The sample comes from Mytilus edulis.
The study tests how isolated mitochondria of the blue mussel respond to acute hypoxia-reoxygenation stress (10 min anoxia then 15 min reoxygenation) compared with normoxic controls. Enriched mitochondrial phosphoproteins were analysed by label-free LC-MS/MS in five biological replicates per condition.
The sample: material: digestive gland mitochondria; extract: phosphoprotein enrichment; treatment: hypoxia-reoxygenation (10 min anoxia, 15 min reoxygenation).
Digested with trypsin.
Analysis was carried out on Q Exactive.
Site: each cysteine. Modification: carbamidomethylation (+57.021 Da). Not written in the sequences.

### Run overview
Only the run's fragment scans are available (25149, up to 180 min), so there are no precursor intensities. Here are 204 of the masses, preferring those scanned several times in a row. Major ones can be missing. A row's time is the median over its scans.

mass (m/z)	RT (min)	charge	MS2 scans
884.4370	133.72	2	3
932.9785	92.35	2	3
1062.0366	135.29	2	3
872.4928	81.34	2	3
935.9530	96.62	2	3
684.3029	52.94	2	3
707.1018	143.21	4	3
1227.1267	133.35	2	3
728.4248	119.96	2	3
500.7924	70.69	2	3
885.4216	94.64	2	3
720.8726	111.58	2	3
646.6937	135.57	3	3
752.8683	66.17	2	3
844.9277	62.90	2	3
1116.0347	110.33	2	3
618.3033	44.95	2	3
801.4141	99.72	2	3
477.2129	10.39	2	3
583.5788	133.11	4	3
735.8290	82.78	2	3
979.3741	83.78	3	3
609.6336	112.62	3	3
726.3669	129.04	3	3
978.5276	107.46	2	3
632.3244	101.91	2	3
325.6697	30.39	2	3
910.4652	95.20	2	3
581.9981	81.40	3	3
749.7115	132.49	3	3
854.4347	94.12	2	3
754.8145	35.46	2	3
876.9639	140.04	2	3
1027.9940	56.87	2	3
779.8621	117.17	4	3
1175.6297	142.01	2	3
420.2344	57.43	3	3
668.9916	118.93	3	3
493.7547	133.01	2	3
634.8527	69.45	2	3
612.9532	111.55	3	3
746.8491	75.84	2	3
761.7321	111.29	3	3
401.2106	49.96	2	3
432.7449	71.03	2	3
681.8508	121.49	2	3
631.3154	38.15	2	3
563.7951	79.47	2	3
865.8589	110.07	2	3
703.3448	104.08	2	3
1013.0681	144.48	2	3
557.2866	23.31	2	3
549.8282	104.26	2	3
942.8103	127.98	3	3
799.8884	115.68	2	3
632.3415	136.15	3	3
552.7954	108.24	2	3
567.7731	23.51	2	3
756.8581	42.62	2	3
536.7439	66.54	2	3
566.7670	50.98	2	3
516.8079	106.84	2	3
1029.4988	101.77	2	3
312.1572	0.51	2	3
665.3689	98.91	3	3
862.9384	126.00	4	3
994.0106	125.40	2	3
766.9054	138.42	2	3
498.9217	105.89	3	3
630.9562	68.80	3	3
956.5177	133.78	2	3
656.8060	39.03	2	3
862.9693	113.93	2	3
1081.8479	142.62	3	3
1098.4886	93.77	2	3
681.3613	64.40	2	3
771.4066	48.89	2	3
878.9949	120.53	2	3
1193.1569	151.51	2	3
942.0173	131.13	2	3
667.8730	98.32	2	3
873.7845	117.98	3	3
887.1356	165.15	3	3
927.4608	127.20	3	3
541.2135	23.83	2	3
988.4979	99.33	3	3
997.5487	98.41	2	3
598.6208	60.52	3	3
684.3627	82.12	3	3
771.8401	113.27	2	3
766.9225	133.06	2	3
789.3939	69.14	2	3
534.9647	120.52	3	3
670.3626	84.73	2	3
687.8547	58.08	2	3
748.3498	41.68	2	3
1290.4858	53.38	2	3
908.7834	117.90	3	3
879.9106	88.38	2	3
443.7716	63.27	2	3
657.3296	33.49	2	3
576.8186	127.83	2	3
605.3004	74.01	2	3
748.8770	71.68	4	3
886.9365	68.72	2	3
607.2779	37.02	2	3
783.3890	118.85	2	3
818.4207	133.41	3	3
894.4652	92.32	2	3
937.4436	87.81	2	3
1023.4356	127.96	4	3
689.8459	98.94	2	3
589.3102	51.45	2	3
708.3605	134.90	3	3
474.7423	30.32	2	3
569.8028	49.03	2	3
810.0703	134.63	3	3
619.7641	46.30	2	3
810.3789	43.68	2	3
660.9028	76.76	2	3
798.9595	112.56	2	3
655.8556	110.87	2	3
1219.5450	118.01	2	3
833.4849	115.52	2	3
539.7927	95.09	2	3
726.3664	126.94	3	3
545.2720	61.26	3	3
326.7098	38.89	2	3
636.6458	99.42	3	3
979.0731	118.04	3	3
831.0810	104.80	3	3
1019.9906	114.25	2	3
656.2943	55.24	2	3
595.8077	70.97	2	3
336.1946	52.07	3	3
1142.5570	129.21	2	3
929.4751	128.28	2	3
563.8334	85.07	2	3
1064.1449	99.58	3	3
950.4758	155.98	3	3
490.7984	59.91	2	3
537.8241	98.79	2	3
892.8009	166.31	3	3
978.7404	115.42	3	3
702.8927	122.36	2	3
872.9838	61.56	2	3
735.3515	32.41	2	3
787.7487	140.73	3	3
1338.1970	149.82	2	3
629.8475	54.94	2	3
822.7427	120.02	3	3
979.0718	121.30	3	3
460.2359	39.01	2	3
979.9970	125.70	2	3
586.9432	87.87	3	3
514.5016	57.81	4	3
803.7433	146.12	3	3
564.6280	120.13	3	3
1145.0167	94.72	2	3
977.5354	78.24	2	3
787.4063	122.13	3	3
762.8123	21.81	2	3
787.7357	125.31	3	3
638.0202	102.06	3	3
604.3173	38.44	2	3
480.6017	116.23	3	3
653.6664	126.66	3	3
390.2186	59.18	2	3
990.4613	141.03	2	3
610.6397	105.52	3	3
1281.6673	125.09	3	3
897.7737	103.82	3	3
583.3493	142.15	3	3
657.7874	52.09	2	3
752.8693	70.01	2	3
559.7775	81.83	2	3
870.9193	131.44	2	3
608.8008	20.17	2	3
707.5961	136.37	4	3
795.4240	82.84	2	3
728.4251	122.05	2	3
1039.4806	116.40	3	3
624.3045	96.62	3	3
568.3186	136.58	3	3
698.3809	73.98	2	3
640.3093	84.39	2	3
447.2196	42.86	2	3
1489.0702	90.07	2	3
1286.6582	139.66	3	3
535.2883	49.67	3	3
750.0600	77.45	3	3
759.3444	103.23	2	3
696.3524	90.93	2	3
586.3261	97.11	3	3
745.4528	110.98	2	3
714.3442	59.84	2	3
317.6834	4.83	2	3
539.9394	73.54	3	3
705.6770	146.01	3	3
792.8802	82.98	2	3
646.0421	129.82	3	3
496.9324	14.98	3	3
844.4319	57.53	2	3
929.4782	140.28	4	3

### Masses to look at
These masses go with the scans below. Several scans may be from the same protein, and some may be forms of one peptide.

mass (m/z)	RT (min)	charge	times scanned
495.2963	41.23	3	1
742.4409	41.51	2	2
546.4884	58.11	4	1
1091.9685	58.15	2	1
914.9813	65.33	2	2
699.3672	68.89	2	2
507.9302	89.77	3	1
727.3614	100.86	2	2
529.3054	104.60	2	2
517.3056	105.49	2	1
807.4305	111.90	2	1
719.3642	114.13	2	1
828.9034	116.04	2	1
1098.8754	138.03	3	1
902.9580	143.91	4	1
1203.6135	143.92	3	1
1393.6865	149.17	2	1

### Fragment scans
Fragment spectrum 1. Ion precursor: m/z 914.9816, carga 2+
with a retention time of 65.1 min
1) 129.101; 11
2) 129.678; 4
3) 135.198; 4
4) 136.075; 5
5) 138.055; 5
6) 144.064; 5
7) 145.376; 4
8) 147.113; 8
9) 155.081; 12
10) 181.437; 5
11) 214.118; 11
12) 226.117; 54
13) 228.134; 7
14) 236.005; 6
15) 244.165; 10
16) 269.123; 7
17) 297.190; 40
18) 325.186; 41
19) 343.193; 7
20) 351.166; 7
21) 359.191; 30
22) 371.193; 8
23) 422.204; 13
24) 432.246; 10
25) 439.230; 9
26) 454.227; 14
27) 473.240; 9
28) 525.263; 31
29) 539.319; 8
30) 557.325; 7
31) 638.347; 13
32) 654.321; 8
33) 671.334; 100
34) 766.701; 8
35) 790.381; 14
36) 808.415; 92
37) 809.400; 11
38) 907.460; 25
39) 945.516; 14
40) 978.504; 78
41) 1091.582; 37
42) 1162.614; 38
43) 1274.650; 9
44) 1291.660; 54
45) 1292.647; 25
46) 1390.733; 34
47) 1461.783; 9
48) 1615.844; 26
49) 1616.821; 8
Peak assignments:
mz,ion
129.101,y1-H2O
147.113,y1
155.081,PG internal
214.118,b2
226.117,PGA internal
228.134,GAV internal
269.123,NPG internal
325.186,PGAV internal
351.166,b4-NH3
359.191,y3
371.193,AVEA internal
422.204,b5-NH3
439.230,b5
454.227,PGAVE internal
473.240,y4
525.263,PGAVEA internal
671.334,y6
790.381,y7-H2O
808.415,y16 2+
907.460,y8
978.504,y9
1091.582,y10
1162.614,y11
1274.650,y12-NH3
1291.660,y12
1390.733,y13
1461.783,y14
1615.844,y16
Proposed sequence: VNPGAVEAIAVHPTNPDK - firm
Source protein: LLGL (MEDL_1869, A0A8S3PRL2)

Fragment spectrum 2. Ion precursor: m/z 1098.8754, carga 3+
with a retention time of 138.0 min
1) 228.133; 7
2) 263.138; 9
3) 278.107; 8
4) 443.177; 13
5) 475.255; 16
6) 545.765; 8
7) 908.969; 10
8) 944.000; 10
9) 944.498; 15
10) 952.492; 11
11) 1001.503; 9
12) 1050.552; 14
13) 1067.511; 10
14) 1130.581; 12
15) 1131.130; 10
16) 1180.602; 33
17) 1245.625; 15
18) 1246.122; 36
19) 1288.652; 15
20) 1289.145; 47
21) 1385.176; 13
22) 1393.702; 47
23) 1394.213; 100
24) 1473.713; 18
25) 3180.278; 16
Peak assignments:
mz,ion
545.765,y8 2+
944.000,y17 2+
944.498,y17 2+ M+1
1180.602,y21 2+
1288.652,y23 2+
1289.145,y23 2+ M+1
1385.176,y25-NH3 2+
1393.702,y25 2+
1394.213,y25 2+ M+1
1473.713,y26 2+
Proposed sequence: ISM[Oxidation]CPLSETCVIAGTAGQVLVLQMEREER at M+1 - tentative
Source protein: LLGL (MEDL_1869, A0A8S3PRL2), if the peptide is right

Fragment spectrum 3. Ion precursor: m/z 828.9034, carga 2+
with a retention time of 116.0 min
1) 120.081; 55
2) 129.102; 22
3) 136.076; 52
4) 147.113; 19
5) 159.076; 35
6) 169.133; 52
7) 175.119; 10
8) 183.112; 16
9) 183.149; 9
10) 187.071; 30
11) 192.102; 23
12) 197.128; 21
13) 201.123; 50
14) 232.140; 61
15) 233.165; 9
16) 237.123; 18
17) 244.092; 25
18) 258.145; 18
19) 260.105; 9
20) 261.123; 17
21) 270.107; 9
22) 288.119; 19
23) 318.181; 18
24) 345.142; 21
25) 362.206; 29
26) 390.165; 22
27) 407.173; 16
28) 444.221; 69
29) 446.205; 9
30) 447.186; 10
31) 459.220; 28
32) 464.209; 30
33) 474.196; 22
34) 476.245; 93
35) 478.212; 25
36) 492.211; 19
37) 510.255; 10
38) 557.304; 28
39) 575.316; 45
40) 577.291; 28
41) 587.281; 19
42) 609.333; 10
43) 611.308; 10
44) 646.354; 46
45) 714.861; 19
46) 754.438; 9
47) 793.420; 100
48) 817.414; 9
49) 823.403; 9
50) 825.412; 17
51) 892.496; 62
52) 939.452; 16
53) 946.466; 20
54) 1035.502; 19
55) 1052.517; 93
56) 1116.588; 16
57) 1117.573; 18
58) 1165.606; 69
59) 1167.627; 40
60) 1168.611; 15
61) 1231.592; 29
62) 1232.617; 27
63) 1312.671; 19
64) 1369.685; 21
Peak assignments:
mz,ion
120.081,F immonium
129.102,y1-H2O
147.113,y1
159.076,b2
187.071,GE internal
244.092,GEG internal
260.105,CV internal
270.107,b3-H2O
288.119,b3
318.181,GFL internal
345.142,b4
362.206,y3
407.173,CVF internal
459.220,y4-NH3
474.196,b5-H2O
476.245,y4
478.212,GFLC internal
492.211,b5
557.304,y5-H2O
575.316,y5
587.281,b6-H2O
646.354,y6
793.420,y7
892.496,y8
1035.502,y9-NH3
1052.517,y9
1165.606,y10
1312.671,y11
1369.685,y12
Proposed sequence: TGEGFLCVFAVNNTK - firm
Source protein: small monomeric GTPase (MEDL_38439, A0A8S3T476)

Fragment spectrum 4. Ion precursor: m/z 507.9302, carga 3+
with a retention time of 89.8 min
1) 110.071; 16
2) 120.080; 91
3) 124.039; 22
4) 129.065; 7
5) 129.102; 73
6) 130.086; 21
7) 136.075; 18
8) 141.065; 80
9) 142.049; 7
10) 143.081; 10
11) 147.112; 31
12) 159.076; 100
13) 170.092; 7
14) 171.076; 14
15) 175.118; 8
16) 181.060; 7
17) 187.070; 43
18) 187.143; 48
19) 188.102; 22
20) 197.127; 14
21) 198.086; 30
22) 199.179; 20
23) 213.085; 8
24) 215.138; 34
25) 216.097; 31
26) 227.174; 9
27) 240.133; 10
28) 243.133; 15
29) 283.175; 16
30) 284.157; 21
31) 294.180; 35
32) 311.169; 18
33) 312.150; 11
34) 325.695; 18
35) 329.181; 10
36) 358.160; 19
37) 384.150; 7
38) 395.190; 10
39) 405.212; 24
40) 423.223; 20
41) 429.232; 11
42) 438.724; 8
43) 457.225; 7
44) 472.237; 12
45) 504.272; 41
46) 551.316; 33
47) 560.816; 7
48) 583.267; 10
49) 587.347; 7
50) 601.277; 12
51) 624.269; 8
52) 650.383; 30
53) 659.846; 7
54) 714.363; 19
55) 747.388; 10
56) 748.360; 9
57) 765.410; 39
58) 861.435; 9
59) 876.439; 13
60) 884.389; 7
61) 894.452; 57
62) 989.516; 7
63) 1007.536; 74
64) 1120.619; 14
Peak assignments:
mz,ion
120.080,F immonium
129.102,y1-H2O
130.086,y1-NH3
147.112,y1
159.076,a2
187.070,b2
187.143,TI-CO internal
188.102,NT-CO internal
197.127,TI-H2O internal
198.086,NT-H2O internal
199.179,IL-CO internal
215.138,TI internal
216.097,NT internal
227.174,IL internal
243.133,LE internal
294.180,y2
311.169,NTI-H2O internal
325.695,y5 2+
329.181,NTI internal
358.160,LED internal
384.150,b4-H2O
405.212,y3-H2O
423.223,y3
438.724,y7-H2O 2+
457.225,LEDV internal
472.237,EDVK internal
504.272,y8 2+
551.316,y4
560.816,y9 2+
650.383,y5
659.846,y11-NH3 2+
765.410,y6
876.439,y7-H2O
894.452,y7
989.516,y8-H2O
1007.536,y8
1120.619,y9
Proposed sequence: GENTILEDVKEFK - firm
Source protein: LLGL (MEDL_1869, A0A8S3PRL2)

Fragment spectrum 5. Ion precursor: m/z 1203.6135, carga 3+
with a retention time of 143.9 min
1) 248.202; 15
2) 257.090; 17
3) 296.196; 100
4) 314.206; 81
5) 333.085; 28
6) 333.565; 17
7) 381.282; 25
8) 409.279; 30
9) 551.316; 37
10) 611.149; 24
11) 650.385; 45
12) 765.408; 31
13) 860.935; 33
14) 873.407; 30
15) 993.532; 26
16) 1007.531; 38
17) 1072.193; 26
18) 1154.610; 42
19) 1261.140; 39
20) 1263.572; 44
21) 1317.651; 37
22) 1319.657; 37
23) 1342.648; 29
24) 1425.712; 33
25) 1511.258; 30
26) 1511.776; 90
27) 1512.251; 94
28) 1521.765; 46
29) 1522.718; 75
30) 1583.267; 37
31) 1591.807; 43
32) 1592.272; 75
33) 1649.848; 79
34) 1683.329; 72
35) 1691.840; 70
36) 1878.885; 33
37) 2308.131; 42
Peak assignments:
mz,ion
296.196,b3-H2O
314.206,b3
333.085,CGD internal
409.279,b4-H2O
551.316,y4
650.385,y5
765.408,y6
873.407,b8
1007.531,y8
1261.140,y21 2+
1511.258,y26 2+
1521.765,y13
1649.848,y14
Proposed sequence: LISLCGDNTITLWEINDKGENTILEDVKEFK at M+1 - good
Source protein: LLGL (MEDL_1869, A0A8S3PRL2)

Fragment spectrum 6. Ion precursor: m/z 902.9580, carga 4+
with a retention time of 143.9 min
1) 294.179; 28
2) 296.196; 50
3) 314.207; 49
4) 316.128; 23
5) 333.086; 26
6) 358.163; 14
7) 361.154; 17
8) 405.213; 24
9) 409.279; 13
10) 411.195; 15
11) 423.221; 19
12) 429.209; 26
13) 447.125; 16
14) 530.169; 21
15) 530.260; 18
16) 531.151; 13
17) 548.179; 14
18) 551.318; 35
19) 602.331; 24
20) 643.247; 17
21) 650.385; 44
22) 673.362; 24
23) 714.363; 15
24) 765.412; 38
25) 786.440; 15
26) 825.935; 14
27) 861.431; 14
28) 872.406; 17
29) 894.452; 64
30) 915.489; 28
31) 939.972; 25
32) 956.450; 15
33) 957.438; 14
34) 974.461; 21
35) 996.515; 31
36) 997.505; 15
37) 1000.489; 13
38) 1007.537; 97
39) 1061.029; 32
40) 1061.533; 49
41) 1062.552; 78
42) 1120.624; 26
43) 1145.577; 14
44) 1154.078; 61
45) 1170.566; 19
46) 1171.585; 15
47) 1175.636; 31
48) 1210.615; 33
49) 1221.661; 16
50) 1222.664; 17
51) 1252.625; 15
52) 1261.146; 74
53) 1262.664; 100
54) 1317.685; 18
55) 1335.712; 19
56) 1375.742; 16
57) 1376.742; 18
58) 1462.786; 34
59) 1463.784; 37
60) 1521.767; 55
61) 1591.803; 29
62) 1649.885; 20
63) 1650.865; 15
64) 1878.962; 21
Peak assignments:
mz,ion
294.179,y2
296.196,b3-H2O
314.207,b3
316.128,WE internal
333.086,CGD internal
361.154,SLC internal
405.213,y3-H2O
409.279,b4-H2O
423.221,y3
429.209,LWE internal
447.125,CGDN internal
530.260,TLWE internal
551.318,y4
602.331,y10-H2O 2+
650.385,y5
765.412,y6
894.452,y7
939.972,y16 2+
956.450,b9-H2O
957.438,b9-NH3
974.461,b9
996.515,y17 2+
1007.537,y8
1061.029,y18 2+
1061.533,y18 2+ M+1
1120.624,y9
1145.577,y19-NH3 2+
1154.078,y19 2+
1170.566,b11-H2O
1210.615,y20 2+
1221.661,y10
1222.664,y10 M+1
1252.625,y21-NH3 2+
1261.146,y21 2+
1317.685,y22 2+
1335.712,y11
1521.767,y13
1649.885,y14
1878.962,y16
Proposed sequence: LISLCGDNTITLWEINDKGENTILEDVKEFK at M+1 - firm
Source protein: LLGL (MEDL_1869, A0A8S3PRL2)

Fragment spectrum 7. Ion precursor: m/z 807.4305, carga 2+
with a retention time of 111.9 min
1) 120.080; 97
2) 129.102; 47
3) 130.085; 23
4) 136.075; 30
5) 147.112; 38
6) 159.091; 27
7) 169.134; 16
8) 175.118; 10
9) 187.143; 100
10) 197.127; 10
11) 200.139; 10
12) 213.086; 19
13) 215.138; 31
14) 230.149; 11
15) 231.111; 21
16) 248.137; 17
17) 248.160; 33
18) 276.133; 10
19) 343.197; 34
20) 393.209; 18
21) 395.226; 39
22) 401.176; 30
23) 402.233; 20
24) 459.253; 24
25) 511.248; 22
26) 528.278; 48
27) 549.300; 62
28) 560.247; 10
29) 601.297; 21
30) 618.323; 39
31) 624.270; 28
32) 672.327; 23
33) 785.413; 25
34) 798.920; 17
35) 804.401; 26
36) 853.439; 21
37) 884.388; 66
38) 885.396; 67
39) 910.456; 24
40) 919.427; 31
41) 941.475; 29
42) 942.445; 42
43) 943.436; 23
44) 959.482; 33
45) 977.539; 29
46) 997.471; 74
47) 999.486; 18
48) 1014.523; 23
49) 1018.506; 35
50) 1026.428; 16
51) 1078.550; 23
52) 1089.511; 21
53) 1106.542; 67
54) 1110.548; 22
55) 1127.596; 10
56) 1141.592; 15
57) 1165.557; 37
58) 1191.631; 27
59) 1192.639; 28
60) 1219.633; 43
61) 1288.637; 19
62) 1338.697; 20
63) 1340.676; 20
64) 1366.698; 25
Peak assignments:
mz,ion
120.080,F immonium
129.102,y1-H2O
130.085,y1-NH3
147.112,y1
230.149,y2-H2O
248.160,y2
393.209,b7 2+
395.226,y3
401.176,b3
672.327,b6
785.413,b7
798.920,prec-NH3 2+
941.475,b9-H2O
942.445,b9-NH3
959.482,b9
1078.550,a10
1089.511,b10-NH3
1106.542,b10
1191.631,a11
1192.639,a11 M+1
1219.633,b11
1338.697,a12
1366.698,b12
Proposed sequence: REDITGISSFIFTK - firm
Source protein: LLGL (MEDL_1869, A0A8S3PRL2)

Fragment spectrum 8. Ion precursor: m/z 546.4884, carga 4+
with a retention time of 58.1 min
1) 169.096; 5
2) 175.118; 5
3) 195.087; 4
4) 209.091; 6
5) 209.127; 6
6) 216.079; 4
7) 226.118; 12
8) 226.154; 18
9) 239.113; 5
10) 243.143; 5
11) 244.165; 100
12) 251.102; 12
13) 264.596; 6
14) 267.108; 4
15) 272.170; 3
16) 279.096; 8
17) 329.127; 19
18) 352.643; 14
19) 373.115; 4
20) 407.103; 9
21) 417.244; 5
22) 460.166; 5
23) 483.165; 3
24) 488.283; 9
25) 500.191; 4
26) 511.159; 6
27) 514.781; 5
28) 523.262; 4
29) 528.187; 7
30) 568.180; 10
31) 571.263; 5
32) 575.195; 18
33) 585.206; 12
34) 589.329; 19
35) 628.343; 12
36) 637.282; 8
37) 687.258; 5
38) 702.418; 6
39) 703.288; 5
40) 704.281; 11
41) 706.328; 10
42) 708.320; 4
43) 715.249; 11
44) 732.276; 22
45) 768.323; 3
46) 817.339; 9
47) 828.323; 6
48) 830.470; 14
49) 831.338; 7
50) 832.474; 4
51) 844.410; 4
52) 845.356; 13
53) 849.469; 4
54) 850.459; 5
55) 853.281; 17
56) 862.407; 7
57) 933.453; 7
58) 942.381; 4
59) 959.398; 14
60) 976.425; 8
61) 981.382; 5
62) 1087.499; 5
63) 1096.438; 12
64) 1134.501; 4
Peak assignments:
mz,ion
226.154,y2-H2O
244.165,y2
264.596,b4 2+
329.127,PAC internal
373.115,b3-H2O
407.103,CMD internal
460.166,PACM internal
500.191,y8 2+
528.187,b4
575.195,PACMD internal
585.206,b5
637.282,y5
704.281,a6
708.320,b12 2+
732.276,b6
768.323,y6
831.338,b14 2+
845.356,b7
942.381,b8-NH3
959.398,b8
981.382,y8-H2O
1087.499,b9
1096.438,y9
Proposed sequence: CTEHGFINKPACMDYDPK - firm
Source protein: LLGL (MEDL_1869, A0A8S3PRL2)

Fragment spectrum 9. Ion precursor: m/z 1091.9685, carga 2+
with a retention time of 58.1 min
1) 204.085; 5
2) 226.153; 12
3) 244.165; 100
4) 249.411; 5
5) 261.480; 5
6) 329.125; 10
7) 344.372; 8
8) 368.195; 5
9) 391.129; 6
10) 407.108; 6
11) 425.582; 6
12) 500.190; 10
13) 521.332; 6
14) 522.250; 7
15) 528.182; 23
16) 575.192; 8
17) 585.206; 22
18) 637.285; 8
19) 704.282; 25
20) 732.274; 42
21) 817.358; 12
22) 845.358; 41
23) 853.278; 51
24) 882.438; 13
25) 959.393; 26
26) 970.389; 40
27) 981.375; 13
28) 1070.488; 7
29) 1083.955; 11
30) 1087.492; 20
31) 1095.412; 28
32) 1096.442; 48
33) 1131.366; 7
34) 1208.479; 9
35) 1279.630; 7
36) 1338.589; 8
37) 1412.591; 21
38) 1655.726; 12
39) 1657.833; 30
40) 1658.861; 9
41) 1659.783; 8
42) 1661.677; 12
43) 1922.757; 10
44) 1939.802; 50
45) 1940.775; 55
The same neutral mass as scan 8, at another charge and at about the same time. Shared peaks include that scan's b5, b6, b7, b8, b9, y2, y5 and y9.
Peak assignments:
mz,ion
226.153,y2-H2O
244.165,y2
329.125,PAC internal
391.129,b3
500.190,a4
522.250,y4
528.182,b4
575.192,PACMD internal
585.206,b5
637.285,y5
704.282,a6
732.274,b6
817.358,a7
845.358,b7
959.393,b8
970.389,b16 2+
981.375,y8-H2O
1070.488,b9-NH3
1087.492,b9
1096.442,y9
1338.589,y11
1655.726,y14
1661.677,b14
1922.757,b16-NH3
1939.802,b16
Proposed sequence: CTEHGFINKPACMDYDPK - firm
Source protein: LLGL (MEDL_1869, A0A8S3PRL2)

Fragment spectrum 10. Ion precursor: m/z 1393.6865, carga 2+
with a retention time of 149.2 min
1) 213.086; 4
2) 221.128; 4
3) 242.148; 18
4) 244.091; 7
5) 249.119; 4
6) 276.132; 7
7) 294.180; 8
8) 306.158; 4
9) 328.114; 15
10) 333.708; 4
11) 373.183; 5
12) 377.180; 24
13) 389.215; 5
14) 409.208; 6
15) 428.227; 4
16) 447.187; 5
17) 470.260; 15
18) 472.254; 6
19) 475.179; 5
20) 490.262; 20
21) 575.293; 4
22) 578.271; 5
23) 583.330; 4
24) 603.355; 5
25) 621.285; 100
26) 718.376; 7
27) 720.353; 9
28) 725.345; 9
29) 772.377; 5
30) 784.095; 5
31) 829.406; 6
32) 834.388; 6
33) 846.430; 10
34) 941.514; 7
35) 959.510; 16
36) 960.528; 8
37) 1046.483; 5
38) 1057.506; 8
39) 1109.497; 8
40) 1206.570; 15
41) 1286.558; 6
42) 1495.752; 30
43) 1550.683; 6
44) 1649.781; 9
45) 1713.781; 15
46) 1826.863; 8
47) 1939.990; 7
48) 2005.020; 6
Peak assignments:
mz,ion
213.086,PD internal
221.128,a2
242.148,QL internal
244.091,DQ internal
249.119,b2
276.132,FQ internal
294.180,y2
328.114,PDD internal
377.180,b3
389.215,FQL internal
409.208,y3
470.260,QLLD internal
472.254,b4-H2O
475.179,PDDF internal
490.262,b4
603.355,b5
621.285,y5
718.376,b6
720.353,y6
829.406,b7-NH3
834.388,y7
846.430,b7
941.514,b8-H2O
959.510,b8
1109.497,y9
1550.683,y13
1649.781,y14-CH4SO
1713.781,y14
1826.863,y15
Proposed sequence: TFQLLDQIIYQDVVM[Oxidation]QNVPDDFK at M+1 - firm
Source protein: LLGL (MEDL_1869, A0A8S3PRL2)

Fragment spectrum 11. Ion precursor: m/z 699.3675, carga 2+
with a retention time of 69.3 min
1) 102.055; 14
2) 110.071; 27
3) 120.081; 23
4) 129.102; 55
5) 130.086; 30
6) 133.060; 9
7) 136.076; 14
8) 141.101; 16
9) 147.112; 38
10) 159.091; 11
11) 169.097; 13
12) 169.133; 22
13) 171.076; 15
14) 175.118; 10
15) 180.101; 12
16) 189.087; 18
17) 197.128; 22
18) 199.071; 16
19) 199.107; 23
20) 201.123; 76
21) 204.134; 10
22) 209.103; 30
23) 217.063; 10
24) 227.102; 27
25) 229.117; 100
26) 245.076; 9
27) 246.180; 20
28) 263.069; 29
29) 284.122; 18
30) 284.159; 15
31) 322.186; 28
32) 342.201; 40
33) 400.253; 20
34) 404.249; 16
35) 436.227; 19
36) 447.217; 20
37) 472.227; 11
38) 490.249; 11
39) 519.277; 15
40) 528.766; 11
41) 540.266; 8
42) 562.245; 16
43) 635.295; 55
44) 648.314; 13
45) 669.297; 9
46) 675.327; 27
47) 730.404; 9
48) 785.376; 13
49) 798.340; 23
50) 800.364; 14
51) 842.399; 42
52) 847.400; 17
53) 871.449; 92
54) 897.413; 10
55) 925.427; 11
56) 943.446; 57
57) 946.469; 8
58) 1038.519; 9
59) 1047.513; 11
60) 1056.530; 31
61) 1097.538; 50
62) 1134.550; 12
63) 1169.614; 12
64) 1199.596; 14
Peak assignments:
mz,ion
102.055,E immonium
110.071,H immonium
129.102,y1-H2O
130.086,y1-NH3
147.112,y1
201.123,a2
229.117,b2
246.180,y2
342.201,b3
404.249,y4
472.227,y9 2+
519.277,y5
528.766,y10 2+
648.314,y6
785.376,y7
842.399,y8
925.427,y9-H2O
943.446,y9
1038.519,y10-H2O
1056.530,y10
1169.614,y11
Proposed sequence: DLLLTGHEDGTVK - firm
Source protein: LLGL (MEDL_1869, A0A8S3PRL2)

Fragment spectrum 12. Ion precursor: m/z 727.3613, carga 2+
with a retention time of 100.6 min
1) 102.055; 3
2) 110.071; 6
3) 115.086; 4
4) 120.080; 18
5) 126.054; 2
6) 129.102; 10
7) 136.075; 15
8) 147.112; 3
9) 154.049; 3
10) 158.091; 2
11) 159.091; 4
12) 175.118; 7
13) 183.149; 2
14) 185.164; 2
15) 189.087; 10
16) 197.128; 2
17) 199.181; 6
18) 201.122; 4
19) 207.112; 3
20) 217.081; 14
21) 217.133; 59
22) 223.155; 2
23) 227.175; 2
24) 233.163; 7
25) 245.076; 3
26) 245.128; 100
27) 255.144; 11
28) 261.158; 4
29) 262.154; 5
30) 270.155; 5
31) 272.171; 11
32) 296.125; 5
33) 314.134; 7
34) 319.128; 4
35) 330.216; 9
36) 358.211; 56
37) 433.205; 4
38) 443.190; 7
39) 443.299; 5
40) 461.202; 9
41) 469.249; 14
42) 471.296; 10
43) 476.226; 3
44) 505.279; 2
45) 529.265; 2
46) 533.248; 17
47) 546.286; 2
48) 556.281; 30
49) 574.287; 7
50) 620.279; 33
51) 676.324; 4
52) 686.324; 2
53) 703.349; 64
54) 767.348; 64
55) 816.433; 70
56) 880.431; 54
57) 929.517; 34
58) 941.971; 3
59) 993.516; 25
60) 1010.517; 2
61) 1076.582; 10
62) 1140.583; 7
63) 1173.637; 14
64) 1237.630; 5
Peak assignments:
mz,ion
102.055,E immonium
120.080,F immonium
158.091,y1-NH3
175.118,y1
189.087,a2
199.181,II-CO internal
217.081,b2
217.133,PF-CO internal
227.175,II internal
233.163,FI-CO internal
245.128,PF internal
255.144,y2-NH3
261.158,FI internal
272.171,y2
296.125,b3-H2O
314.134,b3
358.211,PFI internal
433.205,a4
443.190,b4-H2O
461.202,b4
469.249,y5-CH4SO
471.296,PFII internal
476.226,y4
533.248,y5
546.286,a5
556.281,y6-CH4SO
574.287,b5
620.279,y6
703.349,y7-CH4SO
767.348,y7
816.433,b7-H2O
880.431,y8
929.517,y9-CH4SO
993.516,y9
1076.582,y10-CH4SO
1140.583,y10
1173.637,y11-CH4SO
1237.630,y11
Proposed sequence: SEPFIIFSGGM[Oxidation]PR - firm
Source protein: LLGL (MEDL_1869, A0A8S3PRL2)

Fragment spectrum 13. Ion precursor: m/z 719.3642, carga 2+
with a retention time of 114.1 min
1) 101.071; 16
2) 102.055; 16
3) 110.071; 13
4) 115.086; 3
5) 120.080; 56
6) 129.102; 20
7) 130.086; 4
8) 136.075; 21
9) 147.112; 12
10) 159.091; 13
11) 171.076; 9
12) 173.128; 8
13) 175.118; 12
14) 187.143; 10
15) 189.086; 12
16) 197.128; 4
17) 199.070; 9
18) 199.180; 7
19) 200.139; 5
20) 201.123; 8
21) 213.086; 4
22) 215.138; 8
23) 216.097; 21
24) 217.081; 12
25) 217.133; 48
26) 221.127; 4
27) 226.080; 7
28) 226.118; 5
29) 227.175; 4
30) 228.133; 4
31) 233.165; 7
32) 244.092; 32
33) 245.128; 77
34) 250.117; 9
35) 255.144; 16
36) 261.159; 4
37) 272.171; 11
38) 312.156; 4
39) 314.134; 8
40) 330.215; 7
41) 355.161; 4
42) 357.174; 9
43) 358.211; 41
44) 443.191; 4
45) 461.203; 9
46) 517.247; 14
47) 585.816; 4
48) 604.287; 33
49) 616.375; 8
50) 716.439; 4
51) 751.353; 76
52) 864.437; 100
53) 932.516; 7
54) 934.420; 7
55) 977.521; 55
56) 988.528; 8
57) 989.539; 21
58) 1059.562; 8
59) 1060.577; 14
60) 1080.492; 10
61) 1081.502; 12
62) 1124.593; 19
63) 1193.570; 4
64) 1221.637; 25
Relative to scan 12, this peptide measures about 15.99 Da lighter. Shared peaks include that scan's b2, b3, b4, y1 and y2. Shifted by that mass: scan 12's y5 to 517.247, y6 to 604.287, y7 to 751.353, y8 to 864.437, y9 to 977.521.
Peak assignments:
mz,ion
102.055,E immonium
120.080,F immonium
175.118,y1
189.086,a2
199.070,b2-H2O
199.180,II-CO internal
217.081,b2
217.133,PF-CO internal
227.175,II internal
233.165,FI-CO internal
245.128,PF internal
255.144,y2-NH3
261.159,FI internal
272.171,y2
314.134,b3
358.211,PFI internal
443.191,b4-H2O
461.203,b4
517.247,y5
604.287,y6
751.353,y7
864.437,y8
977.521,y9
1124.593,y10
1221.637,y11
Proposed sequence: SEPFIIFSGGMPR - firm
Source protein: LLGL (MEDL_1869, A0A8S3PRL2)

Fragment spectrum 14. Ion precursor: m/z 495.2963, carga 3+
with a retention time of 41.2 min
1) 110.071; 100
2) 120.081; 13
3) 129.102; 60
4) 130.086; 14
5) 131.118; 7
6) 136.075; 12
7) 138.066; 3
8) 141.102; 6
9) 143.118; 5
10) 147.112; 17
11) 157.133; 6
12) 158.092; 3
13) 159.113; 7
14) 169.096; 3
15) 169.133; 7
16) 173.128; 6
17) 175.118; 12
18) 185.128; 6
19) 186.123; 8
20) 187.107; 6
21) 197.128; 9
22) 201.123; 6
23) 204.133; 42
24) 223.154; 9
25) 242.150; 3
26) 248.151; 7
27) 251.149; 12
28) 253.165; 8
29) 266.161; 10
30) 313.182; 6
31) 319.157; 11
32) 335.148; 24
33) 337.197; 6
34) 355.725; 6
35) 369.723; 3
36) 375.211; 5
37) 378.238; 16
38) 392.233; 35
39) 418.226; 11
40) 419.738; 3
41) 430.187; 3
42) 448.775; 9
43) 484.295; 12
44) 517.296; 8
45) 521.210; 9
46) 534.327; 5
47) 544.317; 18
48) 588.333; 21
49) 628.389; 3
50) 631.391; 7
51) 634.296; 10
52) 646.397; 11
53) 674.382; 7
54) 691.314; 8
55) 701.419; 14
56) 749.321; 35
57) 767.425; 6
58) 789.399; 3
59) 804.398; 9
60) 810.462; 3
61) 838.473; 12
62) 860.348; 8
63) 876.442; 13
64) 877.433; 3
Peak assignments:
mz,ion
110.071,H immonium
129.102,y1-H2O
130.086,y1-NH3
141.102,AP-CO internal
147.112,y1
157.133,IA-CO internal
169.096,AP internal
169.133,PV-CO internal
185.128,IA internal
186.123,y2-H2O
187.107,y2-NH3
197.128,PV internal
204.133,y2
223.154,IH-CO internal
248.151,b2-H2O
251.149,IH internal
266.161,b2
319.157,y3
337.197,b3
392.233,b7 2+
418.226,y4
419.738,y8 2+
448.775,b8 2+
484.295,b9 2+
517.296,y5
588.333,y6
628.389,b6-H2O
631.391,PVIHIA internal
646.397,b6
701.419,y7
838.473,y8
Proposed sequence: HKAPVIHIAVVDGK - firm
Source protein: LLGL (MEDL_1869, A0A8S3PRL2)

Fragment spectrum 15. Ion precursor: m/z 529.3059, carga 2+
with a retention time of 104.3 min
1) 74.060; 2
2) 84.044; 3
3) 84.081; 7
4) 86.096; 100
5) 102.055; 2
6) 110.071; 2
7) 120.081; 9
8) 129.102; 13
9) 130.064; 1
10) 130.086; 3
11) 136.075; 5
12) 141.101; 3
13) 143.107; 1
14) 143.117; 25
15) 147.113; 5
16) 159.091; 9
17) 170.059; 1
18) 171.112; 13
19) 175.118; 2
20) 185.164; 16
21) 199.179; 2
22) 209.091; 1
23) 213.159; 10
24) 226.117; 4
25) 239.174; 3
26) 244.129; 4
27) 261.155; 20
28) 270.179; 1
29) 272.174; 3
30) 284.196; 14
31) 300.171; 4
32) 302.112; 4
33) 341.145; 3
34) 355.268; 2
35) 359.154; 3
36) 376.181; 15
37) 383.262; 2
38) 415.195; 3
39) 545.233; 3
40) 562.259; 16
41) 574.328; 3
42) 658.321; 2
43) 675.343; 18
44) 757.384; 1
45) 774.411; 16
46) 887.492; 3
Peak assignments:
mz,ion
84.081,K-NH3 immonium
86.096,L/I immonium
129.102,y1-H2O
130.086,y1-NH3
143.117,a2
147.113,y1
159.091,W immonium
171.112,b2
185.164,IV-CO internal
213.159,IV internal
244.129,y2-NH3
261.155,y2
272.174,LW-CO internal
284.196,b3
300.171,LW internal
302.112,WD internal
355.268,a4
359.154,y3-NH3
376.181,y3
383.262,b4
415.195,LWD internal
545.233,y4-NH3
562.259,y4
658.321,y5-NH3
675.343,y5
757.384,y6-NH3
774.411,y6
887.492,y7
Proposed sequence: GLIVLWDNK - firm
Source protein: LLGL (MEDL_1869, A0A8S3PRL2)

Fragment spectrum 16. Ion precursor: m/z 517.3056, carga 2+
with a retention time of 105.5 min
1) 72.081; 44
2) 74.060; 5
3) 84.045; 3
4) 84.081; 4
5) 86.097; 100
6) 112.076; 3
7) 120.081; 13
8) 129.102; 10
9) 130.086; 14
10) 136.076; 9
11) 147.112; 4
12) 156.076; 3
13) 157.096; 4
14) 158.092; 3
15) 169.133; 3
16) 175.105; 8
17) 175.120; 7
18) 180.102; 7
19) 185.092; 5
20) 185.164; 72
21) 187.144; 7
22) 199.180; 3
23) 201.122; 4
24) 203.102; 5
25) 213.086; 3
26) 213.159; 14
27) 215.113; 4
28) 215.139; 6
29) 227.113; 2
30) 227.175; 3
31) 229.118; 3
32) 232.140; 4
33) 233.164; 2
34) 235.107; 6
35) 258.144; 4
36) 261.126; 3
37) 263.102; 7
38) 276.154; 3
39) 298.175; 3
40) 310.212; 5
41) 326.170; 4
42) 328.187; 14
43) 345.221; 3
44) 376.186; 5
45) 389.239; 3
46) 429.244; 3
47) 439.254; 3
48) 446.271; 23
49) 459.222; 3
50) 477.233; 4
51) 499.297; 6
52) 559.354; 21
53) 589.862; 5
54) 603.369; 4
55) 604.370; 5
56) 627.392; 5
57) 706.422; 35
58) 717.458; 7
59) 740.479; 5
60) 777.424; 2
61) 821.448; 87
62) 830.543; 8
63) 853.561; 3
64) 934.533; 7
Peak assignments:
mz,ion
72.081,V immonium
74.060,T immonium
86.097,L/I immonium
120.081,F immonium
158.092,y1-NH3
175.120,y1
185.164,a2
187.144,IT-CO internal
201.122,ID-CO internal
213.159,b2
215.113,y2-NH3
215.139,IT internal
229.118,ID internal
232.140,y2
235.107,DF-CO internal
263.102,DF internal
328.187,b3
345.221,y3
376.186,IDF internal
429.244,y4-NH3
446.271,y4
477.233,DFIT internal
559.354,y5
706.422,y6
821.448,y7
934.533,y8
Proposed sequence: VIDFITLGR - firm
Source protein: LLGL (MEDL_1869, A0A8S3PRL2)

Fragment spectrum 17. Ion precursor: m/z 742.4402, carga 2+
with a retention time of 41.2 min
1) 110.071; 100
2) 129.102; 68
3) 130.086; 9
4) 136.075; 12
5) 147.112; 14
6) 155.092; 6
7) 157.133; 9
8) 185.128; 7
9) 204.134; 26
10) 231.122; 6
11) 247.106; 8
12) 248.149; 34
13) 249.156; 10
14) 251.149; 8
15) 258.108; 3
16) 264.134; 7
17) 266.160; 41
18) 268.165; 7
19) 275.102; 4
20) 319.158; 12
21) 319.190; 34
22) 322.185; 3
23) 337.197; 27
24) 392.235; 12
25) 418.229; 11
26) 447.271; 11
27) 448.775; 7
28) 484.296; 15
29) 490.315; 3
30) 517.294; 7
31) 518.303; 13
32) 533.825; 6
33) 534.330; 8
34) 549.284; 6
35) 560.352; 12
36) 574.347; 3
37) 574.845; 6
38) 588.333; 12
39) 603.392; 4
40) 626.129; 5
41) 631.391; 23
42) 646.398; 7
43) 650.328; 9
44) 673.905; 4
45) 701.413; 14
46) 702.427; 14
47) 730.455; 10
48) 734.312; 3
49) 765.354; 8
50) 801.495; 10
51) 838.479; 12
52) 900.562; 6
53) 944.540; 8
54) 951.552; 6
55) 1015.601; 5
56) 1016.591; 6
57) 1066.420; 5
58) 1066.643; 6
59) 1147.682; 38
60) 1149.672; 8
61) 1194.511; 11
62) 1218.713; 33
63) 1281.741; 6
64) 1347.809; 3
The same neutral mass as scan 14, in a different charge state and at about the same time. Recurring here: scan 14's y1, y2, y3, y4, y5, y6, y7 and y8.
Peak assignments:
mz,ion
110.071,H immonium
129.102,y1-H2O
130.086,y1-NH3
147.112,y1
157.133,IA-CO internal
185.128,IA internal
204.134,y2
248.149,b2-H2O
251.149,IH internal
266.160,b2
268.165,APV internal
319.158,y3
319.190,b3-H2O
322.185,HIA internal
337.197,b3
392.235,b7 2+
418.229,y4
447.271,PVIH internal
448.775,b8 2+
484.296,b9 2+
517.294,y5
533.825,b10 2+
534.330,b10 2+ M+1
560.352,PVIHI internal
574.347,y11 2+
574.845,b11-NH3 2+
588.333,y6
631.391,PVIHIA internal
646.398,b6
673.905,y13 2+
701.413,y7
838.479,y8
951.552,y9
1066.643,b10
1147.682,y11
1218.713,y12
Proposed sequence: HKAPVIHIAVVDGK - firm
Source protein: LLGL (MEDL_1869, A0A8S3PRL2)

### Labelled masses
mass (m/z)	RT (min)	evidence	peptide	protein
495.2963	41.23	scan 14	HKAPVIHIAVVDGK	LLGL (A0A8S3PRL2)
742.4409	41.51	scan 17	HKAPVIHIAVVDGK	LLGL (A0A8S3PRL2)
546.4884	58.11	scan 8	CTEHGFINKPACMDYDPK	LLGL (A0A8S3PRL2)
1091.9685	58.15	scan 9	CTEHGFINKPACMDYDPK	LLGL (A0A8S3PRL2)
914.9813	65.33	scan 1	VNPGAVEAIAVHPTNPDK	LLGL (A0A8S3PRL2)
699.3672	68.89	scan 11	DLLLTGHEDGTVK	LLGL (A0A8S3PRL2)
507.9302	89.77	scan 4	GENTILEDVKEFK	LLGL (A0A8S3PRL2)
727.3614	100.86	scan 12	SEPFIIFSGGM[Oxidation]PR	LLGL (A0A8S3PRL2)
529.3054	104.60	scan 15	GLIVLWDNK	LLGL (A0A8S3PRL2)
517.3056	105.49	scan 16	VIDFITLGR	LLGL (A0A8S3PRL2)
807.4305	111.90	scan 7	REDITGISSFIFTK	LLGL (A0A8S3PRL2)
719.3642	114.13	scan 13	SEPFIIFSGGMPR	LLGL (A0A8S3PRL2)
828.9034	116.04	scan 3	TGEGFLCVFAVNNTK	small monomeric GTPase (A0A8S3T476)
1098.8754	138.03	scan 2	ISM[Oxidation]CPLSETCVIAGTAGQVLVLQMEREER at M+1 (uncertain)	LLGL (A0A8S3PRL2), if the peptide is right
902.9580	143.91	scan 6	LISLCGDNTITLWEINDKGENTILEDVKEFK at M+1	LLGL (A0A8S3PRL2)
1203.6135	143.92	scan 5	LISLCGDNTITLWEINDKGENTILEDVKEFK at M+1	LLGL (A0A8S3PRL2)
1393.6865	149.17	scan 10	TFQLLDQIIYQDVVM[Oxidation]QNVPDDFK at M+1	LLGL (A0A8S3PRL2)

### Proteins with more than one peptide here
- Scans 1, 4, 5, 6, 7, 8, 9, 10, 11, 12, 13, 14, 15, 16 and 17: 11 peptides of LLGL (MEDL_1869, A0A8S3PRL2). These scans cover residues 235-252, 297-327, 366-406, 414-422, 494-506, 532-540, 641-653, 986-999 and 1107-1120 of its 1328 residues. Scan 2 may belong here too.